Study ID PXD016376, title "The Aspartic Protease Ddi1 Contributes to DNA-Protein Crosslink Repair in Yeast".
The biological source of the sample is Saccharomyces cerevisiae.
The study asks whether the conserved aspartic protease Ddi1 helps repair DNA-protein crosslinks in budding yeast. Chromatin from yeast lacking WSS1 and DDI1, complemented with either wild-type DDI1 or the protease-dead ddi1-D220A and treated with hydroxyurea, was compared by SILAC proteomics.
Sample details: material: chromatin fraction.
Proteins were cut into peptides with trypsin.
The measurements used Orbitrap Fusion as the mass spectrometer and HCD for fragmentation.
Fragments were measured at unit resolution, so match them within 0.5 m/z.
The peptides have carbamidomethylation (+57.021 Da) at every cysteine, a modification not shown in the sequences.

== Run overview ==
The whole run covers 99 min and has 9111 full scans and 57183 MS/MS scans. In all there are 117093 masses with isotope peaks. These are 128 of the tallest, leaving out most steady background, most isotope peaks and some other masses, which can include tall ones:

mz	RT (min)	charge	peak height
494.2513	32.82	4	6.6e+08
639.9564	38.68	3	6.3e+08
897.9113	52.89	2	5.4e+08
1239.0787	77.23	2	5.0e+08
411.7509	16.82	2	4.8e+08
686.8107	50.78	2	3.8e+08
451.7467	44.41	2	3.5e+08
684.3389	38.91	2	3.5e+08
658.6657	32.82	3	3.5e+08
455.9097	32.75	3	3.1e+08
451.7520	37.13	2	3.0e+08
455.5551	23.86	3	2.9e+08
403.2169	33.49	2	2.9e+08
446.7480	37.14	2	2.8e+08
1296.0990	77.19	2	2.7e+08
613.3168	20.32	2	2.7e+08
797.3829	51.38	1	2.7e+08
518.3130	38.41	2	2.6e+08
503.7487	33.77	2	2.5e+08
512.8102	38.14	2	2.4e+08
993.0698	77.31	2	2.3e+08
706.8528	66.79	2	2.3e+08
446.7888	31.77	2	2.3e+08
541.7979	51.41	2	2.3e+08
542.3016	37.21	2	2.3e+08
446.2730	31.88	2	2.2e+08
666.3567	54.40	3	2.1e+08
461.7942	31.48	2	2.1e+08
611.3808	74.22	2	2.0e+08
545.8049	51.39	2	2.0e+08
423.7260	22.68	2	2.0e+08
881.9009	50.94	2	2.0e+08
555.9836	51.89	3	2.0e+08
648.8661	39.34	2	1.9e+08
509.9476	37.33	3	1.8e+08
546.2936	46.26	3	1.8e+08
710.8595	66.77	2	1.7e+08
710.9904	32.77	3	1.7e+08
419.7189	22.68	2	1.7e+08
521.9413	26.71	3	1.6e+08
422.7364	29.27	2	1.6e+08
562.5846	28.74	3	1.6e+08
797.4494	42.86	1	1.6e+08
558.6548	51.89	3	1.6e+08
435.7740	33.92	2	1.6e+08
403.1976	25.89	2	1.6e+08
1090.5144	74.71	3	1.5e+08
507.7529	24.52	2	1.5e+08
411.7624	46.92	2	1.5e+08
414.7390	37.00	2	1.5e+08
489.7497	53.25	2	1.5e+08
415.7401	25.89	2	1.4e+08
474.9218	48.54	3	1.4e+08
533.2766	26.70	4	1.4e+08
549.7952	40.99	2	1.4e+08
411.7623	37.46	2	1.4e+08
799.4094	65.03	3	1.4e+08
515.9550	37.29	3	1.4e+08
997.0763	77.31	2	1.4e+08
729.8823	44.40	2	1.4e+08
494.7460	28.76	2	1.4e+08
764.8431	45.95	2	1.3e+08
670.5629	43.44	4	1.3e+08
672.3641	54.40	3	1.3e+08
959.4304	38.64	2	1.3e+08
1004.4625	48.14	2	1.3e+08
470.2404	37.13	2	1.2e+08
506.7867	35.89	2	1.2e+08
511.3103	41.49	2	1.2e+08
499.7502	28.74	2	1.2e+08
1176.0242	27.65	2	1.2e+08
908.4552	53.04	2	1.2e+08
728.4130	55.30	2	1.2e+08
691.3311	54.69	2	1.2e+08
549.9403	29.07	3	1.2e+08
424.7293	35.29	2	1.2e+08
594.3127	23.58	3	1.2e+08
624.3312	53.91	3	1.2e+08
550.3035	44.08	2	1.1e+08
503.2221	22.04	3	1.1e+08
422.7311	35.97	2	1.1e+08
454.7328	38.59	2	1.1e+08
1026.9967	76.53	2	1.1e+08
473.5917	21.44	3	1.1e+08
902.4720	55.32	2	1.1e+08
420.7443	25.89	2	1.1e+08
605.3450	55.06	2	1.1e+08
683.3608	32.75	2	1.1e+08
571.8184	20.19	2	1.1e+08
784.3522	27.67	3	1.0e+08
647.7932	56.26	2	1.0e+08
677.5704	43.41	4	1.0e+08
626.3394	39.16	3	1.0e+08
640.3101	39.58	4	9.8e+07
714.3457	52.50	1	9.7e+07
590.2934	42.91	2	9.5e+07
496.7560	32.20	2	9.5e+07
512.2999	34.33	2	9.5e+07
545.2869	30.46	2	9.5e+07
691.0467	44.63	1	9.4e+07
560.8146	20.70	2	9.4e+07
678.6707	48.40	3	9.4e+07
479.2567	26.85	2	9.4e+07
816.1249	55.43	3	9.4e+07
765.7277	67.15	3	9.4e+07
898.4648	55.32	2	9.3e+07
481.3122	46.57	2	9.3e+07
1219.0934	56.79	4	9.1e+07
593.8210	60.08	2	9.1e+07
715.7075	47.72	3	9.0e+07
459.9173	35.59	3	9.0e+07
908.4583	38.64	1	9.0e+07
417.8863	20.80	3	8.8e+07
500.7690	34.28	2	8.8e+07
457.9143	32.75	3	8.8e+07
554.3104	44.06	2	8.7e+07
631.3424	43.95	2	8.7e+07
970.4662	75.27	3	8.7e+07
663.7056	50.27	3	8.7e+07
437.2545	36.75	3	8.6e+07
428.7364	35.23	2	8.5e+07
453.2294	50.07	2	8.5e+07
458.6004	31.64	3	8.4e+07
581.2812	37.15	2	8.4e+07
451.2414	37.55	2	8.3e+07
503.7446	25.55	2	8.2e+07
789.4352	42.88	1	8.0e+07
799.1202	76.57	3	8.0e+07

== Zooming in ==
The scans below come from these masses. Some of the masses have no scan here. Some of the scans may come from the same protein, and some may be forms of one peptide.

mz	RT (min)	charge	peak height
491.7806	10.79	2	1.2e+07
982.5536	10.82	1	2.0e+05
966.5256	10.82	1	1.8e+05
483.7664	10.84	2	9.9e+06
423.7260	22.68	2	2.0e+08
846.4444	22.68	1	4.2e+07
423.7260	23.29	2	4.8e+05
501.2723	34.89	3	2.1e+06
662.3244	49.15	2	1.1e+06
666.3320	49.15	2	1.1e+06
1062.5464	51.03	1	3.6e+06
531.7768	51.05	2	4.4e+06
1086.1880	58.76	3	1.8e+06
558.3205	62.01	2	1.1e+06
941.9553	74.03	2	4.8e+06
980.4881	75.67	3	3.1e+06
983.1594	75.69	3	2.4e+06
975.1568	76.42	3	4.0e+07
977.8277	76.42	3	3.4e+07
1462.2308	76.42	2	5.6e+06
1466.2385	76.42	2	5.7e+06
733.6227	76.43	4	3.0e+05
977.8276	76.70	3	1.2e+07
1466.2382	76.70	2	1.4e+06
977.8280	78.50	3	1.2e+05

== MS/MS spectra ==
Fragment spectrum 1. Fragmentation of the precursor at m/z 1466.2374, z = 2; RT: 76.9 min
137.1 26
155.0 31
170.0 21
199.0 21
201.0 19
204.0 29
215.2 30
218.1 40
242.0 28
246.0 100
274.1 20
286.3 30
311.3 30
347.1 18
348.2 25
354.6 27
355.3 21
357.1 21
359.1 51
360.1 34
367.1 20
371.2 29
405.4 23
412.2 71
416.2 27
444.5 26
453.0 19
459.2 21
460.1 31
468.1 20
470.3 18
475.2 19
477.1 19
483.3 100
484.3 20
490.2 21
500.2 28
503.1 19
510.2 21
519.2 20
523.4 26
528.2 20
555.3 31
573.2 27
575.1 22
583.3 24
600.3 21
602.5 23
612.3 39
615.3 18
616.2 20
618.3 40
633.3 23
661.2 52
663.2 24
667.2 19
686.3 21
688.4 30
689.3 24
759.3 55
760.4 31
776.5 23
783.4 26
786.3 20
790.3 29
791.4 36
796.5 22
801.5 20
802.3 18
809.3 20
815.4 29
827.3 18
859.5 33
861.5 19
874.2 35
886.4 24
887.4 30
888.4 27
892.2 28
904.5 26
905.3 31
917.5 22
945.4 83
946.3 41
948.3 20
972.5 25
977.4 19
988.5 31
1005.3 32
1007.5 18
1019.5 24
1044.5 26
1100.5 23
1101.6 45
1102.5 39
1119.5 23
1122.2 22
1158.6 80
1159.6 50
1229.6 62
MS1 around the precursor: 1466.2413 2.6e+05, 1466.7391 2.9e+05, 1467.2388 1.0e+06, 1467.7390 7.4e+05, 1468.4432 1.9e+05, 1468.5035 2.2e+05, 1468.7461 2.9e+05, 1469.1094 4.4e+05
Interpretation: NMITGTSQADCAILIIAGGVGEFEAGISK[Label:13C(6)15N(2)], probability 99%
Protein: Elongation factor 1-alpha (TEF1, P02994)
Peaks accounted for:
y1 155.0
a2 218.1
y2 242.0
b2 246.0
y3 355.3
b3 359.1
y4 412.2
b4 460.1
y5 483.3
y5 iso1 484.3
b5-NH3 500.2
b6-H2O 600.3
y6 612.3
b6 618.3
y7 759.3
y7 iso1 760.4
b9-H2O 886.4
b9 904.5
y9 945.4
y9 iso1 946.3
b10 1019.5
y10 1044.5
y11 1101.6
y11 iso1 1102.5
y12 1158.6
y12 iso1 1159.6
y13 1229.6

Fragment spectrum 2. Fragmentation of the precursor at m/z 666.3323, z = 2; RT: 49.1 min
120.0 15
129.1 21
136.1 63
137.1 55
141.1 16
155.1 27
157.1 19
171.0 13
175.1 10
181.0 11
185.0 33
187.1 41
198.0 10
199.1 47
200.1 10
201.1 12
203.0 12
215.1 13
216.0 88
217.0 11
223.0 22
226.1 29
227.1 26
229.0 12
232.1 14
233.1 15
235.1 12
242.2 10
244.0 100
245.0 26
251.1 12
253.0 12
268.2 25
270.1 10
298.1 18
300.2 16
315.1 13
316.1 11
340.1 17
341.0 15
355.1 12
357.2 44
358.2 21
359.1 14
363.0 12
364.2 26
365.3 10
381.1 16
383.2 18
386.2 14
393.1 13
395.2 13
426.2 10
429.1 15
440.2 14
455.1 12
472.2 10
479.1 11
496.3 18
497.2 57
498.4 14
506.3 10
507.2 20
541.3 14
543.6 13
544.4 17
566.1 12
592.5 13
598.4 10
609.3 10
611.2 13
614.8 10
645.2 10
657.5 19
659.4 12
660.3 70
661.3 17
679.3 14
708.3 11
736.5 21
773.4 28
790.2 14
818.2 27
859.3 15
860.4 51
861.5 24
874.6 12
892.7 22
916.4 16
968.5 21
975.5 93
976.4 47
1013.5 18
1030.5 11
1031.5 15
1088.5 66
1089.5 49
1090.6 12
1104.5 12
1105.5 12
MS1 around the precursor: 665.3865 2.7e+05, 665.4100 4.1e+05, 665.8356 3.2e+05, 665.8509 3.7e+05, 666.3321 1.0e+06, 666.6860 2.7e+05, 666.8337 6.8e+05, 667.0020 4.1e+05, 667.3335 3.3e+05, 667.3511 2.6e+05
Interpretation: NELDSLYGGDLK[Label:13C(6)15N(2)], probability 99%
Protein: Phosphatidylinositol transfer protein PDR16 (PDR16, P53860)
Peaks accounted for:
imm Y 136.1
y1 155.1
a2 216.0
b2-H2O 226.1
b2 244.0
y2 268.2
b3-NH3 340.1
b3 357.2
y3 383.2
y4 440.2
b4-NH3 455.1
b4 472.2
y5 497.2
y5 iso1 498.4
y11²⁺ 609.3
parent-H2O²⁺ 657.5
y6 660.3
y6 iso1 661.3
y7 773.4
y8 860.4
y8 iso1 861.5
y9 975.5
y9 iso1 976.4
y10 1088.5
y10 iso1 1089.5

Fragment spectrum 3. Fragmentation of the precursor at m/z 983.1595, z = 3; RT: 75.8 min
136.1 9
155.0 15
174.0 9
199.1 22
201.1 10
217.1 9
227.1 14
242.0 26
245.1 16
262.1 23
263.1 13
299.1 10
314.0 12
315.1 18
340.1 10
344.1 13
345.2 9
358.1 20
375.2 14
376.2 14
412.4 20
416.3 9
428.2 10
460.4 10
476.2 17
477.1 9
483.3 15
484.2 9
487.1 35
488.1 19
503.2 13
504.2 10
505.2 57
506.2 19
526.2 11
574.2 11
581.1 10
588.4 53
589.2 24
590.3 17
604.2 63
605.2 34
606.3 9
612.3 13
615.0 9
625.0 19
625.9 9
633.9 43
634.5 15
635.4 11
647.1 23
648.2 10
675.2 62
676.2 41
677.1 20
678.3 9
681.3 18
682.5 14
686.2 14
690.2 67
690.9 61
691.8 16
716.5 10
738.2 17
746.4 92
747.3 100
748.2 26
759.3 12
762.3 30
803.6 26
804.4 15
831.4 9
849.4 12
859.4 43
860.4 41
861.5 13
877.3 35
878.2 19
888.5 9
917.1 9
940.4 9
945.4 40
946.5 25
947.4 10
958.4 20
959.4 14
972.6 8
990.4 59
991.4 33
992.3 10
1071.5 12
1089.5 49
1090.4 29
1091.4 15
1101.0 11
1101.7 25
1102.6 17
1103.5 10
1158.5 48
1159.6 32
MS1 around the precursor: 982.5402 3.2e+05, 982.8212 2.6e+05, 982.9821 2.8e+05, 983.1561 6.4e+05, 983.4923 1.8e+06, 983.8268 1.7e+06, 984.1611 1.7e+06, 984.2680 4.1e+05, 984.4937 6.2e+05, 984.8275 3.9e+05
Relative to scan 1, this peptide measures about 16.00 Da heavier. Recurring here: that scan's y1, y2, y5, y6, y7, y9 and y12. Shifted by that mass: that scan's b2 to 262.1, b3 to 375.2, b4 to 476.2.
Interpretation: NM[Oxidation]ITGTSQADCAILIIAGGVGEFEAGISK[Label:13C(6)15N(2)], probability 90%
Protein: Elongation factor 1-alpha (TEF1, P02994)
Peaks accounted for:
y1 155.0
y2 242.0
b2 262.1
b3-NH3 358.1
b3 375.2
b4 476.2
y5 483.3
y6 612.3
b14²⁺ 747.3
y7 759.3
b15²⁺ 803.6
b8 849.4
y18²⁺ 877.3
y8 888.5
y9 945.4
y9 iso1 946.5
y12 1158.5
y12 iso1 1159.6

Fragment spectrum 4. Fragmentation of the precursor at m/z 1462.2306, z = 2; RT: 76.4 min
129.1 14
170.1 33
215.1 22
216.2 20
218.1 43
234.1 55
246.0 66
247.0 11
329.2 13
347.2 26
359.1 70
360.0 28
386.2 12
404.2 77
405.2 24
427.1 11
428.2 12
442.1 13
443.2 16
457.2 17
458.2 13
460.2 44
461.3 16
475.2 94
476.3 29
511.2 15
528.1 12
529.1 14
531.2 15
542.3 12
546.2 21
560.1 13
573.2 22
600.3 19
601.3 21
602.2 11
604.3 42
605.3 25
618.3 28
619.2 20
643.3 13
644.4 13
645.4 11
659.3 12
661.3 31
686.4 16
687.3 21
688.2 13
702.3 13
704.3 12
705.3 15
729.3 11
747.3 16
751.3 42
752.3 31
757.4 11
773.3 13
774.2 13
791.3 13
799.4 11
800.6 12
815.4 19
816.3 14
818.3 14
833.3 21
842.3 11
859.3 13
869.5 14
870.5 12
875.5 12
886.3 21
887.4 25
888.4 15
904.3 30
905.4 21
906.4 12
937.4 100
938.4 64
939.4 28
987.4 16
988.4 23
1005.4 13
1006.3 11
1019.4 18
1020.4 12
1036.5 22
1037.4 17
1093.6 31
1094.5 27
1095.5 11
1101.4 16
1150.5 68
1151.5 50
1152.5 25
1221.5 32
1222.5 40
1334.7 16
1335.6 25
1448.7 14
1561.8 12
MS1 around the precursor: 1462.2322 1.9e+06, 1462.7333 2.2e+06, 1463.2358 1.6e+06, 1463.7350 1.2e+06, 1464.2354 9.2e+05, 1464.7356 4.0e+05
Relative to scan 1, this peptide measures about 8.01 Da lighter. Recurring here: scan 1's b2, b3, b4, b6, b9 and b10. Shifted by that mass: scan 1's y2 to 234.1, y3 to 347.2, y4 to 404.2, y5 to 475.2, y6 to 604.3.
Interpretation: NMITGTSQADCAILIIAGGVGEFEAGISK, probability 99%
Protein: Elongation factor 1-alpha (TEF1, P02994)
Peaks accounted for:
y1-H2O 129.1
a2 218.1
y2 234.1
b2 246.0
y3-H2O 329.2
y3 347.2
b3 359.1
y4-H2O 386.2
y4 404.2
y4 iso1 405.2
b4-H2O 442.1
b4-NH3 443.2
y5-H2O 457.2
b4 460.2
b4 iso1 461.3
y5 475.2
y5 iso1 476.3
b6-H2O 600.3
b6-NH3 601.3
y6 604.3
b6 618.3
b7-H2O 687.3
b7 705.3
y7 751.3
b8-H2O 815.4
b8 833.3
b9-H2O 886.3
b9-NH3 887.4
b9-NH3 iso1 888.4
b9 904.3
b9 iso1 905.4
y9 937.4
y9 iso1 938.4
b10 1019.4
b10 iso1 1020.4
y10 1036.5
y10 iso1 1037.4
y11 1093.6
y11 iso1 1094.5
y12 1150.5
y12 iso1 1151.5
y13 1221.5
y14 1334.7
a13 1335.6
a15 1561.8

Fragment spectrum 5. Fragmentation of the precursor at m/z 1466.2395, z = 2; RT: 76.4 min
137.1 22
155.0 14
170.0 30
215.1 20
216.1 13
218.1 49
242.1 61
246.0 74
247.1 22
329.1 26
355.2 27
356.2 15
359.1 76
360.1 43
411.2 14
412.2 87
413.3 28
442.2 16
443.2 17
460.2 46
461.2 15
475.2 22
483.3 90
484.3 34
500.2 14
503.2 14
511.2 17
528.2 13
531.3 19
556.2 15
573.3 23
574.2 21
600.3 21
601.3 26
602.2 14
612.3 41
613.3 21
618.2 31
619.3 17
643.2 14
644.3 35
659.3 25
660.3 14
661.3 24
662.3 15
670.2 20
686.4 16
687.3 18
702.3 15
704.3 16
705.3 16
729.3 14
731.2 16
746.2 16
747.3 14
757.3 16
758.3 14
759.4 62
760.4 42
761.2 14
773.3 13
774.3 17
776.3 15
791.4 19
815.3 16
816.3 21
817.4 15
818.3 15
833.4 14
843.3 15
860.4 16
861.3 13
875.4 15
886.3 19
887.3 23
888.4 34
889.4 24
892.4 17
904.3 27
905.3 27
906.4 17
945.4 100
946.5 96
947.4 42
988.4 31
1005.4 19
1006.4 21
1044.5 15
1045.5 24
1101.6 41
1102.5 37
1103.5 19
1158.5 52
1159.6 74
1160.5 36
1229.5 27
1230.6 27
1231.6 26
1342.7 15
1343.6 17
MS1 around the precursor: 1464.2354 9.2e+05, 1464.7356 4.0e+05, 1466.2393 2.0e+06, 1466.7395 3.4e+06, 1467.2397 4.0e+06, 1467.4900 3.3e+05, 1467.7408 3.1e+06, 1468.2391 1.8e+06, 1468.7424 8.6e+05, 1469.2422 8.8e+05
Same precursor as scan 1. Shared peaks include scan 1's y5, y6, y7, y9, y10, y11, y12 and y13.
Interpretation: NMITGTSQADCAILIIAGGVGEFEAGISK[Label:13C(6)15N(2)], probability 99%
Protein: Elongation factor 1-alpha (TEF1, P02994)
Peaks accounted for:
y1-H2O 137.1
y1 155.0
a2 218.1
y2 242.1
b2 246.0
y3 355.2
b3 359.1
y4 412.2
y4 iso1 413.3
b4-H2O 442.2
b4-NH3 443.2
b4 460.2
b4 iso1 461.2
y5 483.3
y5 iso1 484.3
b5-NH3 500.2
b6-H2O 600.3
b6-NH3 601.3
b6-NH3 iso1 602.2
y6 612.3
y6 iso1 613.3
b6 618.2
b7-H2O 687.3
b7 705.3
y7 759.4
b8-H2O 815.3
b8-NH3 816.3
b8 833.4
b9-H2O 886.3
b9-NH3 887.3
y8 888.4
y8 iso1 889.4
b9 904.3
y9 945.4
y10 1044.5
y11 1101.6
y12 1158.5
y13 1229.5
y14 1342.7
y27²⁺ 1343.6

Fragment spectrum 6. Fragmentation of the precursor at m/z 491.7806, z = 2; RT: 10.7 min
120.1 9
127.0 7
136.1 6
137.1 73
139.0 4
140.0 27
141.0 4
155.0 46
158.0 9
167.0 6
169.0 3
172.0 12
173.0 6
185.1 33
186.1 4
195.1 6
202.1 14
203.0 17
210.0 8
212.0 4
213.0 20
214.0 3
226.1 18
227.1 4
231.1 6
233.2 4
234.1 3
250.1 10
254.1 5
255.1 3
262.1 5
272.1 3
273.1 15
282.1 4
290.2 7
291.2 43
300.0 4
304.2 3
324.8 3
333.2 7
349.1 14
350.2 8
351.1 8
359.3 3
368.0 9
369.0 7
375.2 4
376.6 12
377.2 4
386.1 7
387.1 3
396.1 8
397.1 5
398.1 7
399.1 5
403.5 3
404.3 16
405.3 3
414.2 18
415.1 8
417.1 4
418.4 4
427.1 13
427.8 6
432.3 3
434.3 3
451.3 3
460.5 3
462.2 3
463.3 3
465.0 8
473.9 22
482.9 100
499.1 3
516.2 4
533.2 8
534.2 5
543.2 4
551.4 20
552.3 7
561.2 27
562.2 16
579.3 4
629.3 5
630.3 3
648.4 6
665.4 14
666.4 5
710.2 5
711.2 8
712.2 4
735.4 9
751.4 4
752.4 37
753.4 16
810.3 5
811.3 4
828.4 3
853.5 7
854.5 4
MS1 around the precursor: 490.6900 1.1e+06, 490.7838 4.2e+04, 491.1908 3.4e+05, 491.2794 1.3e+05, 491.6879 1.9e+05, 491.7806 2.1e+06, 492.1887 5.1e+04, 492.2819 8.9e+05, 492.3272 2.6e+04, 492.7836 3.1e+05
Interpretation: ETSNFIK[Label:13C(6)15N(2)]K[Label:13C(6)15N(2)], probability 99%
Protein: Elongation factor 1-alpha (TEF1, P02994)
Peaks accounted for:
imm F 120.1
y1-H2O 137.1
y1 155.0
a2 203.0
b2-H2O 213.0
b2 231.1
y2-H2O 273.1
y2 291.2
b3-H2O 300.0
y3 404.3
y3 iso1 405.3
b4-H2O 414.2
parent-H2O²⁺ 482.9
y4 551.4
y4 iso1 552.3
b5-H2O 561.2
b5 579.3
y5-NH3 648.4
y5 665.4
y5 iso1 666.4
y6-NH3 735.4
y6 752.4
y6 iso1 753.4
b7 828.4
y7 853.5
y7 iso1 854.5

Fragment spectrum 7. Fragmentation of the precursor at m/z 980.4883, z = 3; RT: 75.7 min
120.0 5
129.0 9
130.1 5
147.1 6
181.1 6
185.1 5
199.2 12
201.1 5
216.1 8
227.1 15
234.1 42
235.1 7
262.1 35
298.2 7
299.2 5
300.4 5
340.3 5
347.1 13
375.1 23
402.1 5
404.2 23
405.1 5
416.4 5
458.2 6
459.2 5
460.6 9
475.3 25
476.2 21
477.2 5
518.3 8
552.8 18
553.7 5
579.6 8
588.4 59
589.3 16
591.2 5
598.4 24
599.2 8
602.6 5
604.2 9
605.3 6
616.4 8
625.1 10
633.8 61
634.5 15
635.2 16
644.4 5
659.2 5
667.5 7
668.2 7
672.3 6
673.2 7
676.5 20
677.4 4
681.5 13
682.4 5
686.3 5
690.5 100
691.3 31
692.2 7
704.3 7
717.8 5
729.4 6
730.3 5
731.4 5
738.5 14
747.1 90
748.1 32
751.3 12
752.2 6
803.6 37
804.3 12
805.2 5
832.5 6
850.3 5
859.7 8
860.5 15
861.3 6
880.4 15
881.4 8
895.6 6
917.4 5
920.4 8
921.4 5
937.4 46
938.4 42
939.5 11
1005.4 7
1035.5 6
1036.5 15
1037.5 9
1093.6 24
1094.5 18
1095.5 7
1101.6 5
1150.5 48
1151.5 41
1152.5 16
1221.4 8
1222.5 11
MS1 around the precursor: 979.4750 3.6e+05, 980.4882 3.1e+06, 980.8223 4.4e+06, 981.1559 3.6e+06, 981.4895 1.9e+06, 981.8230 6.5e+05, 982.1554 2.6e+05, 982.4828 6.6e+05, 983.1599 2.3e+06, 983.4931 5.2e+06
Relative to scan 3, the neutral mass is about 8.01 Da lighter. The peaks in common include that scan's b2, b3, b14²⁺ and b15²⁺. Moved by the same mass: that scan's y1 to 147.1, y2 to 234.1, y5 to 475.3, y6 to 604.2, y7 to 751.3.
Interpretation: NM[Oxidation]ITGTSQADCAILIIAGGVGEFEAGISK, probability 99%
Protein: Elongation factor 1-alpha (TEF1, P02994)
Peaks accounted for:
imm F 120.0
y1-H2O 129.0
y1 147.1
y2-H2O 216.1
y2 234.1
b2 262.1
y3 or a3 347.1
b3 375.1
y4 404.2
y4 iso1 405.1
y5 475.3
b11²⁺ 598.4
y6 604.2
b12²⁺ 633.8
b13²⁺ 690.5
b7-NH3 704.3
b14²⁺ 747.1
y7 751.3
y7 iso1 752.2
b15²⁺ 803.6
y8 880.4
y8 iso1 881.4
b17²⁺ 895.6
y9 937.4
b10 1035.5
y10 1036.5
y10 iso1 1037.5
y11 1093.6
y11 iso1 1094.5
y12 1150.5
y12 iso1 1151.5

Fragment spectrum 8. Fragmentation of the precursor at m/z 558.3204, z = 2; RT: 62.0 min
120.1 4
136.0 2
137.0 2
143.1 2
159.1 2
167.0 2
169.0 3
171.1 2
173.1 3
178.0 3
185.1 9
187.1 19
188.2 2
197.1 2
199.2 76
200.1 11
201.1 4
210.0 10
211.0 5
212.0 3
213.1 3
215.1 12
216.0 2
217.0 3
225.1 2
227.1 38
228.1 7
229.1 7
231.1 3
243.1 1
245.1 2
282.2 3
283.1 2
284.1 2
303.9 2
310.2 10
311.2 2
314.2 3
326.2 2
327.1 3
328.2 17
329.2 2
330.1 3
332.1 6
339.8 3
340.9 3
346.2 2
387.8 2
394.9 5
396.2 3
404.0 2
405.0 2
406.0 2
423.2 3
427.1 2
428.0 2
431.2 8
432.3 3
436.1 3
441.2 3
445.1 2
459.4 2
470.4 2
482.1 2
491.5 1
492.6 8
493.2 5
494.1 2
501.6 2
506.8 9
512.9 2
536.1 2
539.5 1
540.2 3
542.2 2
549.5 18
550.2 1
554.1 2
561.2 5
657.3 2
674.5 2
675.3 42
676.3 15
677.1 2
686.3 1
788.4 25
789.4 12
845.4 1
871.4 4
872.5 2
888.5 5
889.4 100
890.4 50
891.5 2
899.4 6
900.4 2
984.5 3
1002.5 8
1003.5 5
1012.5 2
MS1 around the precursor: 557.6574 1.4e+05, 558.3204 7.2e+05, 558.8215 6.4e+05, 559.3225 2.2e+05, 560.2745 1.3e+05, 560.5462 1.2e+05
Interpretation: LLTLDEVFR[Label:13C(6)15N(4)], probability 99%
Protein: AMP deaminase (AMD1, P15274)
Peaks accounted for:
imm F 120.1
y1 185.1
a2 199.2
b2 227.1
b3-H2O 310.2
y2-H2O 314.2
b3 328.2
y2 332.1
b4-H2O 423.2
y3 431.2
y3 iso1 432.3
parent-H2O²⁺ 549.5
y5 675.3
y5 iso1 676.3
y6 788.4
y6 iso1 789.4
y7-H2O 871.4
y7 889.4
y7 iso1 890.4
y8-H2O 984.5
y8 1002.5
y8 iso1 1003.5

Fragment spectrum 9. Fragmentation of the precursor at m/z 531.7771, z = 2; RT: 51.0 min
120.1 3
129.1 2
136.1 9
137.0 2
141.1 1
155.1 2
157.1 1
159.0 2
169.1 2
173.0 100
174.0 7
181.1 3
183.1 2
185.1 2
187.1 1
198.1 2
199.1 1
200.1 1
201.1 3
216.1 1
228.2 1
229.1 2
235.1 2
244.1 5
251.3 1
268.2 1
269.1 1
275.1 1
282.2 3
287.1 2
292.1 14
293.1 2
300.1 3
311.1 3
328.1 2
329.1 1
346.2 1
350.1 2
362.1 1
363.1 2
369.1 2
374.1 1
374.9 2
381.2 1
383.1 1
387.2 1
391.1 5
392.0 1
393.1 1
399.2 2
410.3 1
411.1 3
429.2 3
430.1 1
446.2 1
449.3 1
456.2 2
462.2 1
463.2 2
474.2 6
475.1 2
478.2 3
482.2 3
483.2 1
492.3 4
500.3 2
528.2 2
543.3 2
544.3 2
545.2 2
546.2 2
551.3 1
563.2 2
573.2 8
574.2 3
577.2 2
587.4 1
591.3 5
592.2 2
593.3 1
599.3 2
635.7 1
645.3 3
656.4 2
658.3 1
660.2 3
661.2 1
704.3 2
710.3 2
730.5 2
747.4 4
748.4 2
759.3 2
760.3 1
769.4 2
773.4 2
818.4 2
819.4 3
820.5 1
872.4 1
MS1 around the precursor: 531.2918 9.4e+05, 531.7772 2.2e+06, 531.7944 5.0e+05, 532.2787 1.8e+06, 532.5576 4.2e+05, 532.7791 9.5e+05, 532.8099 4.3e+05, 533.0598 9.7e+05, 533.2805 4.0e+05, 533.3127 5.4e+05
Interpretation: YQVTVIDAPG, probability 99%
Protein: Elongation factor 1-alpha (TEF1, P02994)
Peaks accounted for:
y2 173.0
y3 244.1
b2 292.1
a3 363.1
b3 391.1
b3 iso1 392.0
b4-H2O 474.2
b4 492.3
a5 563.2
b5-H2O 573.2
b5 591.3
b5 iso1 592.2
b7 819.4
b7 iso1 820.5

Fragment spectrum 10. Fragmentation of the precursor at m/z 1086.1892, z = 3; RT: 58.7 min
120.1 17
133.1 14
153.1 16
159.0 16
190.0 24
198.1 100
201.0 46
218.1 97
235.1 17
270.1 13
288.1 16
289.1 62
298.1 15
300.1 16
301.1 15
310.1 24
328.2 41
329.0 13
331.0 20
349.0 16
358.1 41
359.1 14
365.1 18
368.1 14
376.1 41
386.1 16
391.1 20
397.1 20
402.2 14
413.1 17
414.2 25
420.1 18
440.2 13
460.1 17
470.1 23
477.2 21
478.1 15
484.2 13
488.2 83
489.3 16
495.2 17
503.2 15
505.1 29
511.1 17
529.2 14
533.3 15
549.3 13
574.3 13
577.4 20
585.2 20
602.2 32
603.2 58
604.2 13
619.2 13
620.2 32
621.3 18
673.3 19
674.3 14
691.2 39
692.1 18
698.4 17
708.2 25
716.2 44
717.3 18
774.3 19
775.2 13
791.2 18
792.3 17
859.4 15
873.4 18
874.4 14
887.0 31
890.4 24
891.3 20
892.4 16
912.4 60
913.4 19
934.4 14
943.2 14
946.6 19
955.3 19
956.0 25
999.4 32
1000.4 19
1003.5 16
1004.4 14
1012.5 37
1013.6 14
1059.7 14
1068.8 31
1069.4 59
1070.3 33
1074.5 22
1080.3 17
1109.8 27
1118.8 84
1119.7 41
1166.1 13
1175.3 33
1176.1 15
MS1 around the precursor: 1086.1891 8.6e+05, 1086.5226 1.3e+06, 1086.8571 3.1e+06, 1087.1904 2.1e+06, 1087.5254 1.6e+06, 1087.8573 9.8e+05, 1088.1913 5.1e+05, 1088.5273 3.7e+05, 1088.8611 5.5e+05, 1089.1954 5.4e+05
Interpretation: GCASFNATVIVLNHPGQISAGYSPVLDCHTA, probability 99%
Protein: Elongation factor 1-alpha (TEF1, P02994)
Peaks accounted for:
imm F 120.1
a2 190.0
b2 218.1
b3 289.1
y3-H2O 310.1
y3 328.2
b4-H2O 358.1
b4-H2O iso1 359.1
b4 376.1
y4-H2O 470.1
y4 488.2
y4 iso1 489.3
a5 495.2
b5-H2O 505.1
y5-H2O 585.2
y5 603.2
y5 iso1 604.2
b6-H2O 619.2
b6-NH3 620.2
b7-NH3 691.2
b7-NH3 iso1 692.1
b7 708.2
y6 716.2
y6 iso1 717.3
y17²⁺ 887.0
b9-H2O 890.4
y8 912.4
y8 iso1 913.4
y9 999.4
y9 iso1 1000.4
b10-H2O or y19-H2O²⁺ 1003.5
y19²⁺ 1012.5
y20²⁺ 1069.4
parent-H2O³⁺ 1080.3
y21²⁺ 1118.8
y22²⁺ 1175.3

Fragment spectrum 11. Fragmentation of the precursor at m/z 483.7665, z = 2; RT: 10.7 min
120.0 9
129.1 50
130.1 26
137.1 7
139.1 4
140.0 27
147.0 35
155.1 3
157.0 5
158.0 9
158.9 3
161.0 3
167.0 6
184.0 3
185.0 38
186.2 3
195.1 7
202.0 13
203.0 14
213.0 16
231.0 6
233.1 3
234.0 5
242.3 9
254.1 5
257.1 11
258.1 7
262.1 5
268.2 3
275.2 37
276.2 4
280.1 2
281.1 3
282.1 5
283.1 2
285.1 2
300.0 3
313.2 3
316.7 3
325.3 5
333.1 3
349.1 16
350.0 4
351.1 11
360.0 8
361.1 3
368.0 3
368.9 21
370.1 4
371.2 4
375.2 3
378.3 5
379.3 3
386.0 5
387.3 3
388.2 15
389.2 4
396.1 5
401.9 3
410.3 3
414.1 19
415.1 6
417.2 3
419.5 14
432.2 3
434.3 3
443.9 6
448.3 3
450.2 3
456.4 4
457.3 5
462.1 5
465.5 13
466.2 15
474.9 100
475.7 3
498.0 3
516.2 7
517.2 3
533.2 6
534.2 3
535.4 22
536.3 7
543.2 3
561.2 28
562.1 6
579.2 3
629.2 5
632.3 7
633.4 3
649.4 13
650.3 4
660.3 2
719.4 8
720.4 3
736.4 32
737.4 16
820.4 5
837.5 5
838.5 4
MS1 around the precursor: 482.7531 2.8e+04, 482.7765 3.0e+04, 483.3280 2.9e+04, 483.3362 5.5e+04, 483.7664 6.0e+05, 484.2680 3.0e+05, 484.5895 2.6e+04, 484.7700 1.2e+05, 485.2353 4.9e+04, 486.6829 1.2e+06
Relative to scan 6, the neutral mass is about 16.03 Da lighter. Recurring here: scan 6's b2 and b5. Shifted by that mass: scan 6's y2 to 275.2, y3 to 388.2, y4 to 535.4, y5 to 649.4, y6 to 736.4.
Interpretation: ETSNFIKK, probability 99%
Protein: Elongation factor 1-alpha (TEF1, P02994)
Peaks accounted for:
imm F 120.0
y1-H2O 129.1
y1 147.0
a2 203.0
b2-H2O 213.0
b2 231.0
y2-H2O 257.1
y2 275.2
b3-H2O 300.0
y6²⁺ 368.9
y3 388.2
y3 iso1 389.2
b4-H2O 414.1
y7²⁺ 419.5
b4 432.2
parent-H2O²⁺ 474.9
y4 535.4
y4 iso1 536.3
b5-H2O 561.2
b5 579.2
y5-NH3 632.3
y5-NH3 iso1 633.4
y5 649.4
y5 iso1 650.3
y6-NH3 719.4
y6-NH3 iso1 720.4
y6 736.4
y6 iso1 737.4
y7 837.5

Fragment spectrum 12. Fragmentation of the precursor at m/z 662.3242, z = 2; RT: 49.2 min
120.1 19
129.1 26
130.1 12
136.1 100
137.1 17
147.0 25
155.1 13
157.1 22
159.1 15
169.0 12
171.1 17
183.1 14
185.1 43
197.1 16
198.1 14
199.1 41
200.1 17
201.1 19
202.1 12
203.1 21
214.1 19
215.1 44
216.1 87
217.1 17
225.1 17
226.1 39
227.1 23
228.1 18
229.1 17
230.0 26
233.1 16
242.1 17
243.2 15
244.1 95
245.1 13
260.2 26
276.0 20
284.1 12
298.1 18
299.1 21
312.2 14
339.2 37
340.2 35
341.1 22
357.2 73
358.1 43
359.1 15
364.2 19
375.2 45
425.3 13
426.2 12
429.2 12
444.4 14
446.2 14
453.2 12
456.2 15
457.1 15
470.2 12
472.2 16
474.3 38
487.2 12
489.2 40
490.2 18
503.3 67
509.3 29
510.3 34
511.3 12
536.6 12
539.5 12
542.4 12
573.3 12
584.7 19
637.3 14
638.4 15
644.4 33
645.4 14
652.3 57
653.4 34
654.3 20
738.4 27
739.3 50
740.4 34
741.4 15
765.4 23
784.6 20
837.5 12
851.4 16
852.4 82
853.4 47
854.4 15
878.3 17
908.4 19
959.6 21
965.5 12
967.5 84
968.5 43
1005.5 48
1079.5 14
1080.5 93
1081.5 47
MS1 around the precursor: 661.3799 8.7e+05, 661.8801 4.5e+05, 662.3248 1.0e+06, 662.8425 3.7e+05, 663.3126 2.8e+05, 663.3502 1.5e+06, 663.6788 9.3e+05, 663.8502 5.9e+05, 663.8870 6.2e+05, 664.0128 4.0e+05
Relative to scan 2, this peptide measures about 8.02 Da lighter. The peaks in common include scan 2's b2, b3 and b4. Moved by the same mass: scan 2's y1 to 147.0, y2 to 260.2, y3 to 375.2, y5 to 489.2, y6 to 652.3.
Interpretation: NELDSLYGGDLK, probability 99%
Protein: Phosphatidylinositol transfer protein PDR16 (PDR16, P53860)
Peaks accounted for:
y1-H2O 129.1
imm Y 136.1
y1 147.0
a2 216.1
b2-H2O 226.1
b2 244.1
y2 260.2
b3-H2O 339.2
b3 357.2
y3 375.2
b4 472.2
y5 489.2
y5 iso1 490.2
y6 652.3
y7 765.4
y8 852.4
y8 iso1 853.4
y9 967.5
y9 iso1 968.5
y10 1080.5
y10 iso1 1081.5

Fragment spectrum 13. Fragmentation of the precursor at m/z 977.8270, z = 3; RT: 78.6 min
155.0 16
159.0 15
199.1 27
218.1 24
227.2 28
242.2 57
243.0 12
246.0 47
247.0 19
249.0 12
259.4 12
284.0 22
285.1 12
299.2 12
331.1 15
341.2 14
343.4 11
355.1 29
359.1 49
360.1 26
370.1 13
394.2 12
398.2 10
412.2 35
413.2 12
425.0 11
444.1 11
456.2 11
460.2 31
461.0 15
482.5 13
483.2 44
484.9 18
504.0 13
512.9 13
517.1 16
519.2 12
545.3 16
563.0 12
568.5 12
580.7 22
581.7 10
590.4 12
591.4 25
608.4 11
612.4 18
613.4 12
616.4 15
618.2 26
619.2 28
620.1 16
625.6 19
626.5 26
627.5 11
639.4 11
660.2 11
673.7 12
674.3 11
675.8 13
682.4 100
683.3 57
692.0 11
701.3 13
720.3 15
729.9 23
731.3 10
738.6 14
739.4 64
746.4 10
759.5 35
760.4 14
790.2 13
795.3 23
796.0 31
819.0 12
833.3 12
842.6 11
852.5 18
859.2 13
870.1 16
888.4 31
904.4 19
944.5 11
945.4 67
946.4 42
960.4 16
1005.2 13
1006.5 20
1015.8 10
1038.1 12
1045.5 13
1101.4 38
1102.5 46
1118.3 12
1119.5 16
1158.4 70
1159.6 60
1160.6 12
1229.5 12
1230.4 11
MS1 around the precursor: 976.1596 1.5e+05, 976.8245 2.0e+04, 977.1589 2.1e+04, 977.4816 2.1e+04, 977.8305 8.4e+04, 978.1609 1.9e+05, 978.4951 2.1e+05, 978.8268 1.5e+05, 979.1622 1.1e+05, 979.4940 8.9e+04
The same neutral mass as scan 1, at another charge, but 2 min later. Recurring here: scan 1's y4, y5, y6, y7, y9, y11, y12 and y13.
Interpretation: NMITGTSQADCAILIIAGGVGEFEAGISK[Label:13C(6)15N(2)], probability 99%
Protein: Elongation factor 1-alpha (TEF1, P02994)
Peaks accounted for:
y1 155.0
y2 or y5²⁺ 242.2
b2 246.0
a3 331.1
y3 355.1
b3 359.1
y4-H2O 394.2
y4 412.2
y4 iso1 413.2
b4 460.2
y5 483.2
b5 517.1
y6 612.4
b6 618.2
y7 759.5
y7 iso1 760.4
b15²⁺ 795.3
b8 833.3
y8 888.4
b9 904.4
b19²⁺ 944.5
y9 945.4
y9 iso1 946.4
y11 1101.4
y12 1158.4
y12 iso1 1159.6
y13 1229.5

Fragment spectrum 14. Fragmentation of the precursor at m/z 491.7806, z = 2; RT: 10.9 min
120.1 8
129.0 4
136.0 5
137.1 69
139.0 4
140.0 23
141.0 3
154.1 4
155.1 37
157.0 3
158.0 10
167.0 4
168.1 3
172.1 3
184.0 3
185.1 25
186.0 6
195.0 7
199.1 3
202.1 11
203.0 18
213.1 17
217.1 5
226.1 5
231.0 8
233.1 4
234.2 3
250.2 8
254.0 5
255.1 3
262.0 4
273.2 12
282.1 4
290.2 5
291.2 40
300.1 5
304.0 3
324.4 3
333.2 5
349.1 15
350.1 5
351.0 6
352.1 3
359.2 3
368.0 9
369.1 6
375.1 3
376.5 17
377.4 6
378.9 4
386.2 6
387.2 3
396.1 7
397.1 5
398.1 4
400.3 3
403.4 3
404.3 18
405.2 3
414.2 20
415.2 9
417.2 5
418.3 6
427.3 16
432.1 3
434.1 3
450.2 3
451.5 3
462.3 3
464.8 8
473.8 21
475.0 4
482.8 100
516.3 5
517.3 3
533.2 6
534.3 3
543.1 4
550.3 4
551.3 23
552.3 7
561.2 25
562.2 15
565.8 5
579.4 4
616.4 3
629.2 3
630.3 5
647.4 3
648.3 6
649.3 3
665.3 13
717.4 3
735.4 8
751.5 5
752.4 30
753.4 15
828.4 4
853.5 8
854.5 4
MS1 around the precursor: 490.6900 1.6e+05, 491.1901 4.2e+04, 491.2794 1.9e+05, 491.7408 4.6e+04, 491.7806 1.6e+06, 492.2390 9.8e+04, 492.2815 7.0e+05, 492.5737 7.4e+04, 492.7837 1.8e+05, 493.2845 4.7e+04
Same precursor as scan 6 and at about the same time. The peaks in common include that scan's b7, y1, y2, y3, y4, y5, y6 and y7.
Interpretation: ETSNFIK[Label:13C(6)15N(2)]K[Label:13C(6)15N(2)], probability 99%
Protein: Elongation factor 1-alpha (TEF1, P02994)
Peaks accounted for:
imm F 120.1
y1-H2O 137.1
y1 155.1
a2 203.0
b2-H2O 213.1
b2 231.0
y2-H2O 273.2
y2 291.2
b3-H2O 300.1
y3 404.3
y3 iso1 405.2
b4-H2O 414.2
y7²⁺ 427.3
b4 432.1
parent-H2O²⁺ 482.8
y4 551.3
y4 iso1 552.3
b5-H2O 561.2
y5-NH3 648.3
y5-NH3 iso1 649.3
y5 665.3
y6-NH3 735.4
y6 752.4
y6 iso1 753.4
b7 828.4
y7 853.5
y7 iso1 854.5

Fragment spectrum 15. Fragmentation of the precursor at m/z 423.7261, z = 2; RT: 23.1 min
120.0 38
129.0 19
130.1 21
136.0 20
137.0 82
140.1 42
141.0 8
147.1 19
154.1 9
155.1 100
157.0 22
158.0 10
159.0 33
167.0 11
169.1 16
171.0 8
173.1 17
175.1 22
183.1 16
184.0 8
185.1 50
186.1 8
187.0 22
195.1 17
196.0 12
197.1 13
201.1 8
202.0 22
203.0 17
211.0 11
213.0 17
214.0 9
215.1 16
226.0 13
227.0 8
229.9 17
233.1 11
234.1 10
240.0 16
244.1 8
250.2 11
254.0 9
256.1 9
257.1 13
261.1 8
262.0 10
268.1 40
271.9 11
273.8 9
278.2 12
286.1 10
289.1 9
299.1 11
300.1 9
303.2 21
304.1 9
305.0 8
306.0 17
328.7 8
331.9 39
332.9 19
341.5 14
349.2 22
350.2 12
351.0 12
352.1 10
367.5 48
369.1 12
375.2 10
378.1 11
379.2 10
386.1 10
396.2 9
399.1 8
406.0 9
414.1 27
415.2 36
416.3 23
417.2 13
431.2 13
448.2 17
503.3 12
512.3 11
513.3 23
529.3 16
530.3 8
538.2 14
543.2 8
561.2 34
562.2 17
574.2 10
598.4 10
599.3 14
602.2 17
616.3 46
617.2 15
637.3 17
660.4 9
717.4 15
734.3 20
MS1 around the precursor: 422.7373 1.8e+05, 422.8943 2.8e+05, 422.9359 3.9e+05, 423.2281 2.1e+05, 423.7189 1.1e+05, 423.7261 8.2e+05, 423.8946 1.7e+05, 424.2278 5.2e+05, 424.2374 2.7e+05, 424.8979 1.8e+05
Against scan 6, the neutral mass is about 136.11 Da lighter. The peaks in common include that scan's y1. Moved by the same mass: that scan's y3 to 268.1 (y2 here), y5 to 529.3 (y4 here), y6 to 616.3 (y5 here), y7 to 717.4 (y6 here).
Interpretation: ETSNFIK[Label:13C(6)15N(2)], probability 99%
Protein: Elongation factor 1-alpha (TEF1, P02994)
Peaks accounted for:
imm F 120.0
y1-H2O 137.0
y1 155.1
b2-H2O 213.0
y2 268.1
y4 529.3
b5-H2O 561.2
b5-H2O iso1 562.2
y5 616.3
y5 iso1 617.2
y6 717.4

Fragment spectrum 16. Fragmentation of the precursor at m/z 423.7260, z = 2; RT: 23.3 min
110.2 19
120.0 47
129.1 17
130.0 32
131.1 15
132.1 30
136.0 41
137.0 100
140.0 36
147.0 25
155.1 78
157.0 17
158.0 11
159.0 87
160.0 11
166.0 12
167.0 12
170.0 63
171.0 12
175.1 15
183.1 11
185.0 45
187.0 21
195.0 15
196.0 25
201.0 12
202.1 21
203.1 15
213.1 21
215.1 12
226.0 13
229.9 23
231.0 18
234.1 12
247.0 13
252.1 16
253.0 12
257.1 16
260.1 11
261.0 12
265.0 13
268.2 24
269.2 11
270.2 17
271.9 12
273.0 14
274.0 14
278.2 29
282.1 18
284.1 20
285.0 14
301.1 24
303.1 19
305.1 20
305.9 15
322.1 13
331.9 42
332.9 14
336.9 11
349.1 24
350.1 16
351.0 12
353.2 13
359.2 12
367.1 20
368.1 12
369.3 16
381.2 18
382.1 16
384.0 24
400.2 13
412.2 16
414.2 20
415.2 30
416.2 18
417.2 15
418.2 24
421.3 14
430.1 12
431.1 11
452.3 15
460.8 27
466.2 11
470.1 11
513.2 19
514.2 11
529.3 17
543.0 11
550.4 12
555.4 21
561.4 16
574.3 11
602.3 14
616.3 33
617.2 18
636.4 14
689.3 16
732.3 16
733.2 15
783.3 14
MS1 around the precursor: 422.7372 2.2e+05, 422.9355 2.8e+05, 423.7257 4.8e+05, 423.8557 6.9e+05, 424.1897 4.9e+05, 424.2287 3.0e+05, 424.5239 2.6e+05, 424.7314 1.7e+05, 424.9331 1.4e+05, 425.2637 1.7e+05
Same precursor as scan 15 and at about the same time. Recurring here: scan 15's y1, y2, y4 and y5.
Interpretation: ETSNFIK[Label:13C(6)15N(2)], probability 90%
Protein: Elongation factor 1-alpha (TEF1, P02994)
Peaks accounted for:
imm F 120.0
y1-H2O 137.0
y1 155.1
b2-H2O 213.1
y2 268.2
y4 529.3
y5 616.3

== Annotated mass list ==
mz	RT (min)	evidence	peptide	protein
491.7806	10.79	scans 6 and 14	ETSNFIK[Label:13C(6)15N(2)]K[Label:13C(6)15N(2)]	TEF1
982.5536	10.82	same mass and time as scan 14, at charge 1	ETSNFIK[Label:13C(6)15N(2)]K[Label:13C(6)15N(2)]	TEF1
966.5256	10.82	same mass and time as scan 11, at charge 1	ETSNFIKK	TEF1
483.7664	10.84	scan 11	ETSNFIKK	TEF1
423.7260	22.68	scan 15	ETSNFIK[Label:13C(6)15N(2)]	TEF1
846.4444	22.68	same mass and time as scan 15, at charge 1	ETSNFIK[Label:13C(6)15N(2)]	TEF1
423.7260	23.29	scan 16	ETSNFIK[Label:13C(6)15N(2)]	TEF1
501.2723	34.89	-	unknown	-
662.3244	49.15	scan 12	NELDSLYGGDLK	PDR16
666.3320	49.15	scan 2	NELDSLYGGDLK[Label:13C(6)15N(2)]	PDR16
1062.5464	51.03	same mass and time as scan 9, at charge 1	YQVTVIDAPG	TEF1
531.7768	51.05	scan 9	YQVTVIDAPG	TEF1
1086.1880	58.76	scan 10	GCASFNATVIVLNHPGQISAGYSPVLDCHTA	TEF1
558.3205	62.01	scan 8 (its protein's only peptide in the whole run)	LLTLDEVFR[Label:13C(6)15N(4)]	AMD1 (rests on one peptide)
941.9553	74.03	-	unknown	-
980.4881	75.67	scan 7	NM[Oxidation]ITGTSQADCAILIIAGGVGEFEAGISK	TEF1
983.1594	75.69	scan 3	NM[Oxidation]ITGTSQADCAILIIAGGVGEFEAGISK[Label:13C(6)15N(2)]	TEF1
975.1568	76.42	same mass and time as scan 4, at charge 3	NMITGTSQADCAILIIAGGVGEFEAGISK	TEF1
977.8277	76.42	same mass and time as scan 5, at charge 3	NMITGTSQADCAILIIAGGVGEFEAGISK[Label:13C(6)15N(2)]	TEF1
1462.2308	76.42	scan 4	NMITGTSQADCAILIIAGGVGEFEAGISK	TEF1
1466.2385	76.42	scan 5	NMITGTSQADCAILIIAGGVGEFEAGISK[Label:13C(6)15N(2)]	TEF1
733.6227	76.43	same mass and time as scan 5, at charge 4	NMITGTSQADCAILIIAGGVGEFEAGISK[Label:13C(6)15N(2)]	TEF1
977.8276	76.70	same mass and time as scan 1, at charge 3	NMITGTSQADCAILIIAGGVGEFEAGISK[Label:13C(6)15N(2)]	TEF1
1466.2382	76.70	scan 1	NMITGTSQADCAILIIAGGVGEFEAGISK[Label:13C(6)15N(2)]	TEF1
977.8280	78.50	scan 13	NMITGTSQADCAILIIAGGVGEFEAGISK[Label:13C(6)15N(2)]	TEF1

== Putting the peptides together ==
- Scans 1, 3, 4, 5, 6, 7, 9, 10, 11, 13, 14, 15 and 16: 5 peptides of Elongation factor 1-alpha (TEF1, P02994). These scans cover residues 85-94, 101-129, 171-178 and 334-364 of its 458 residues.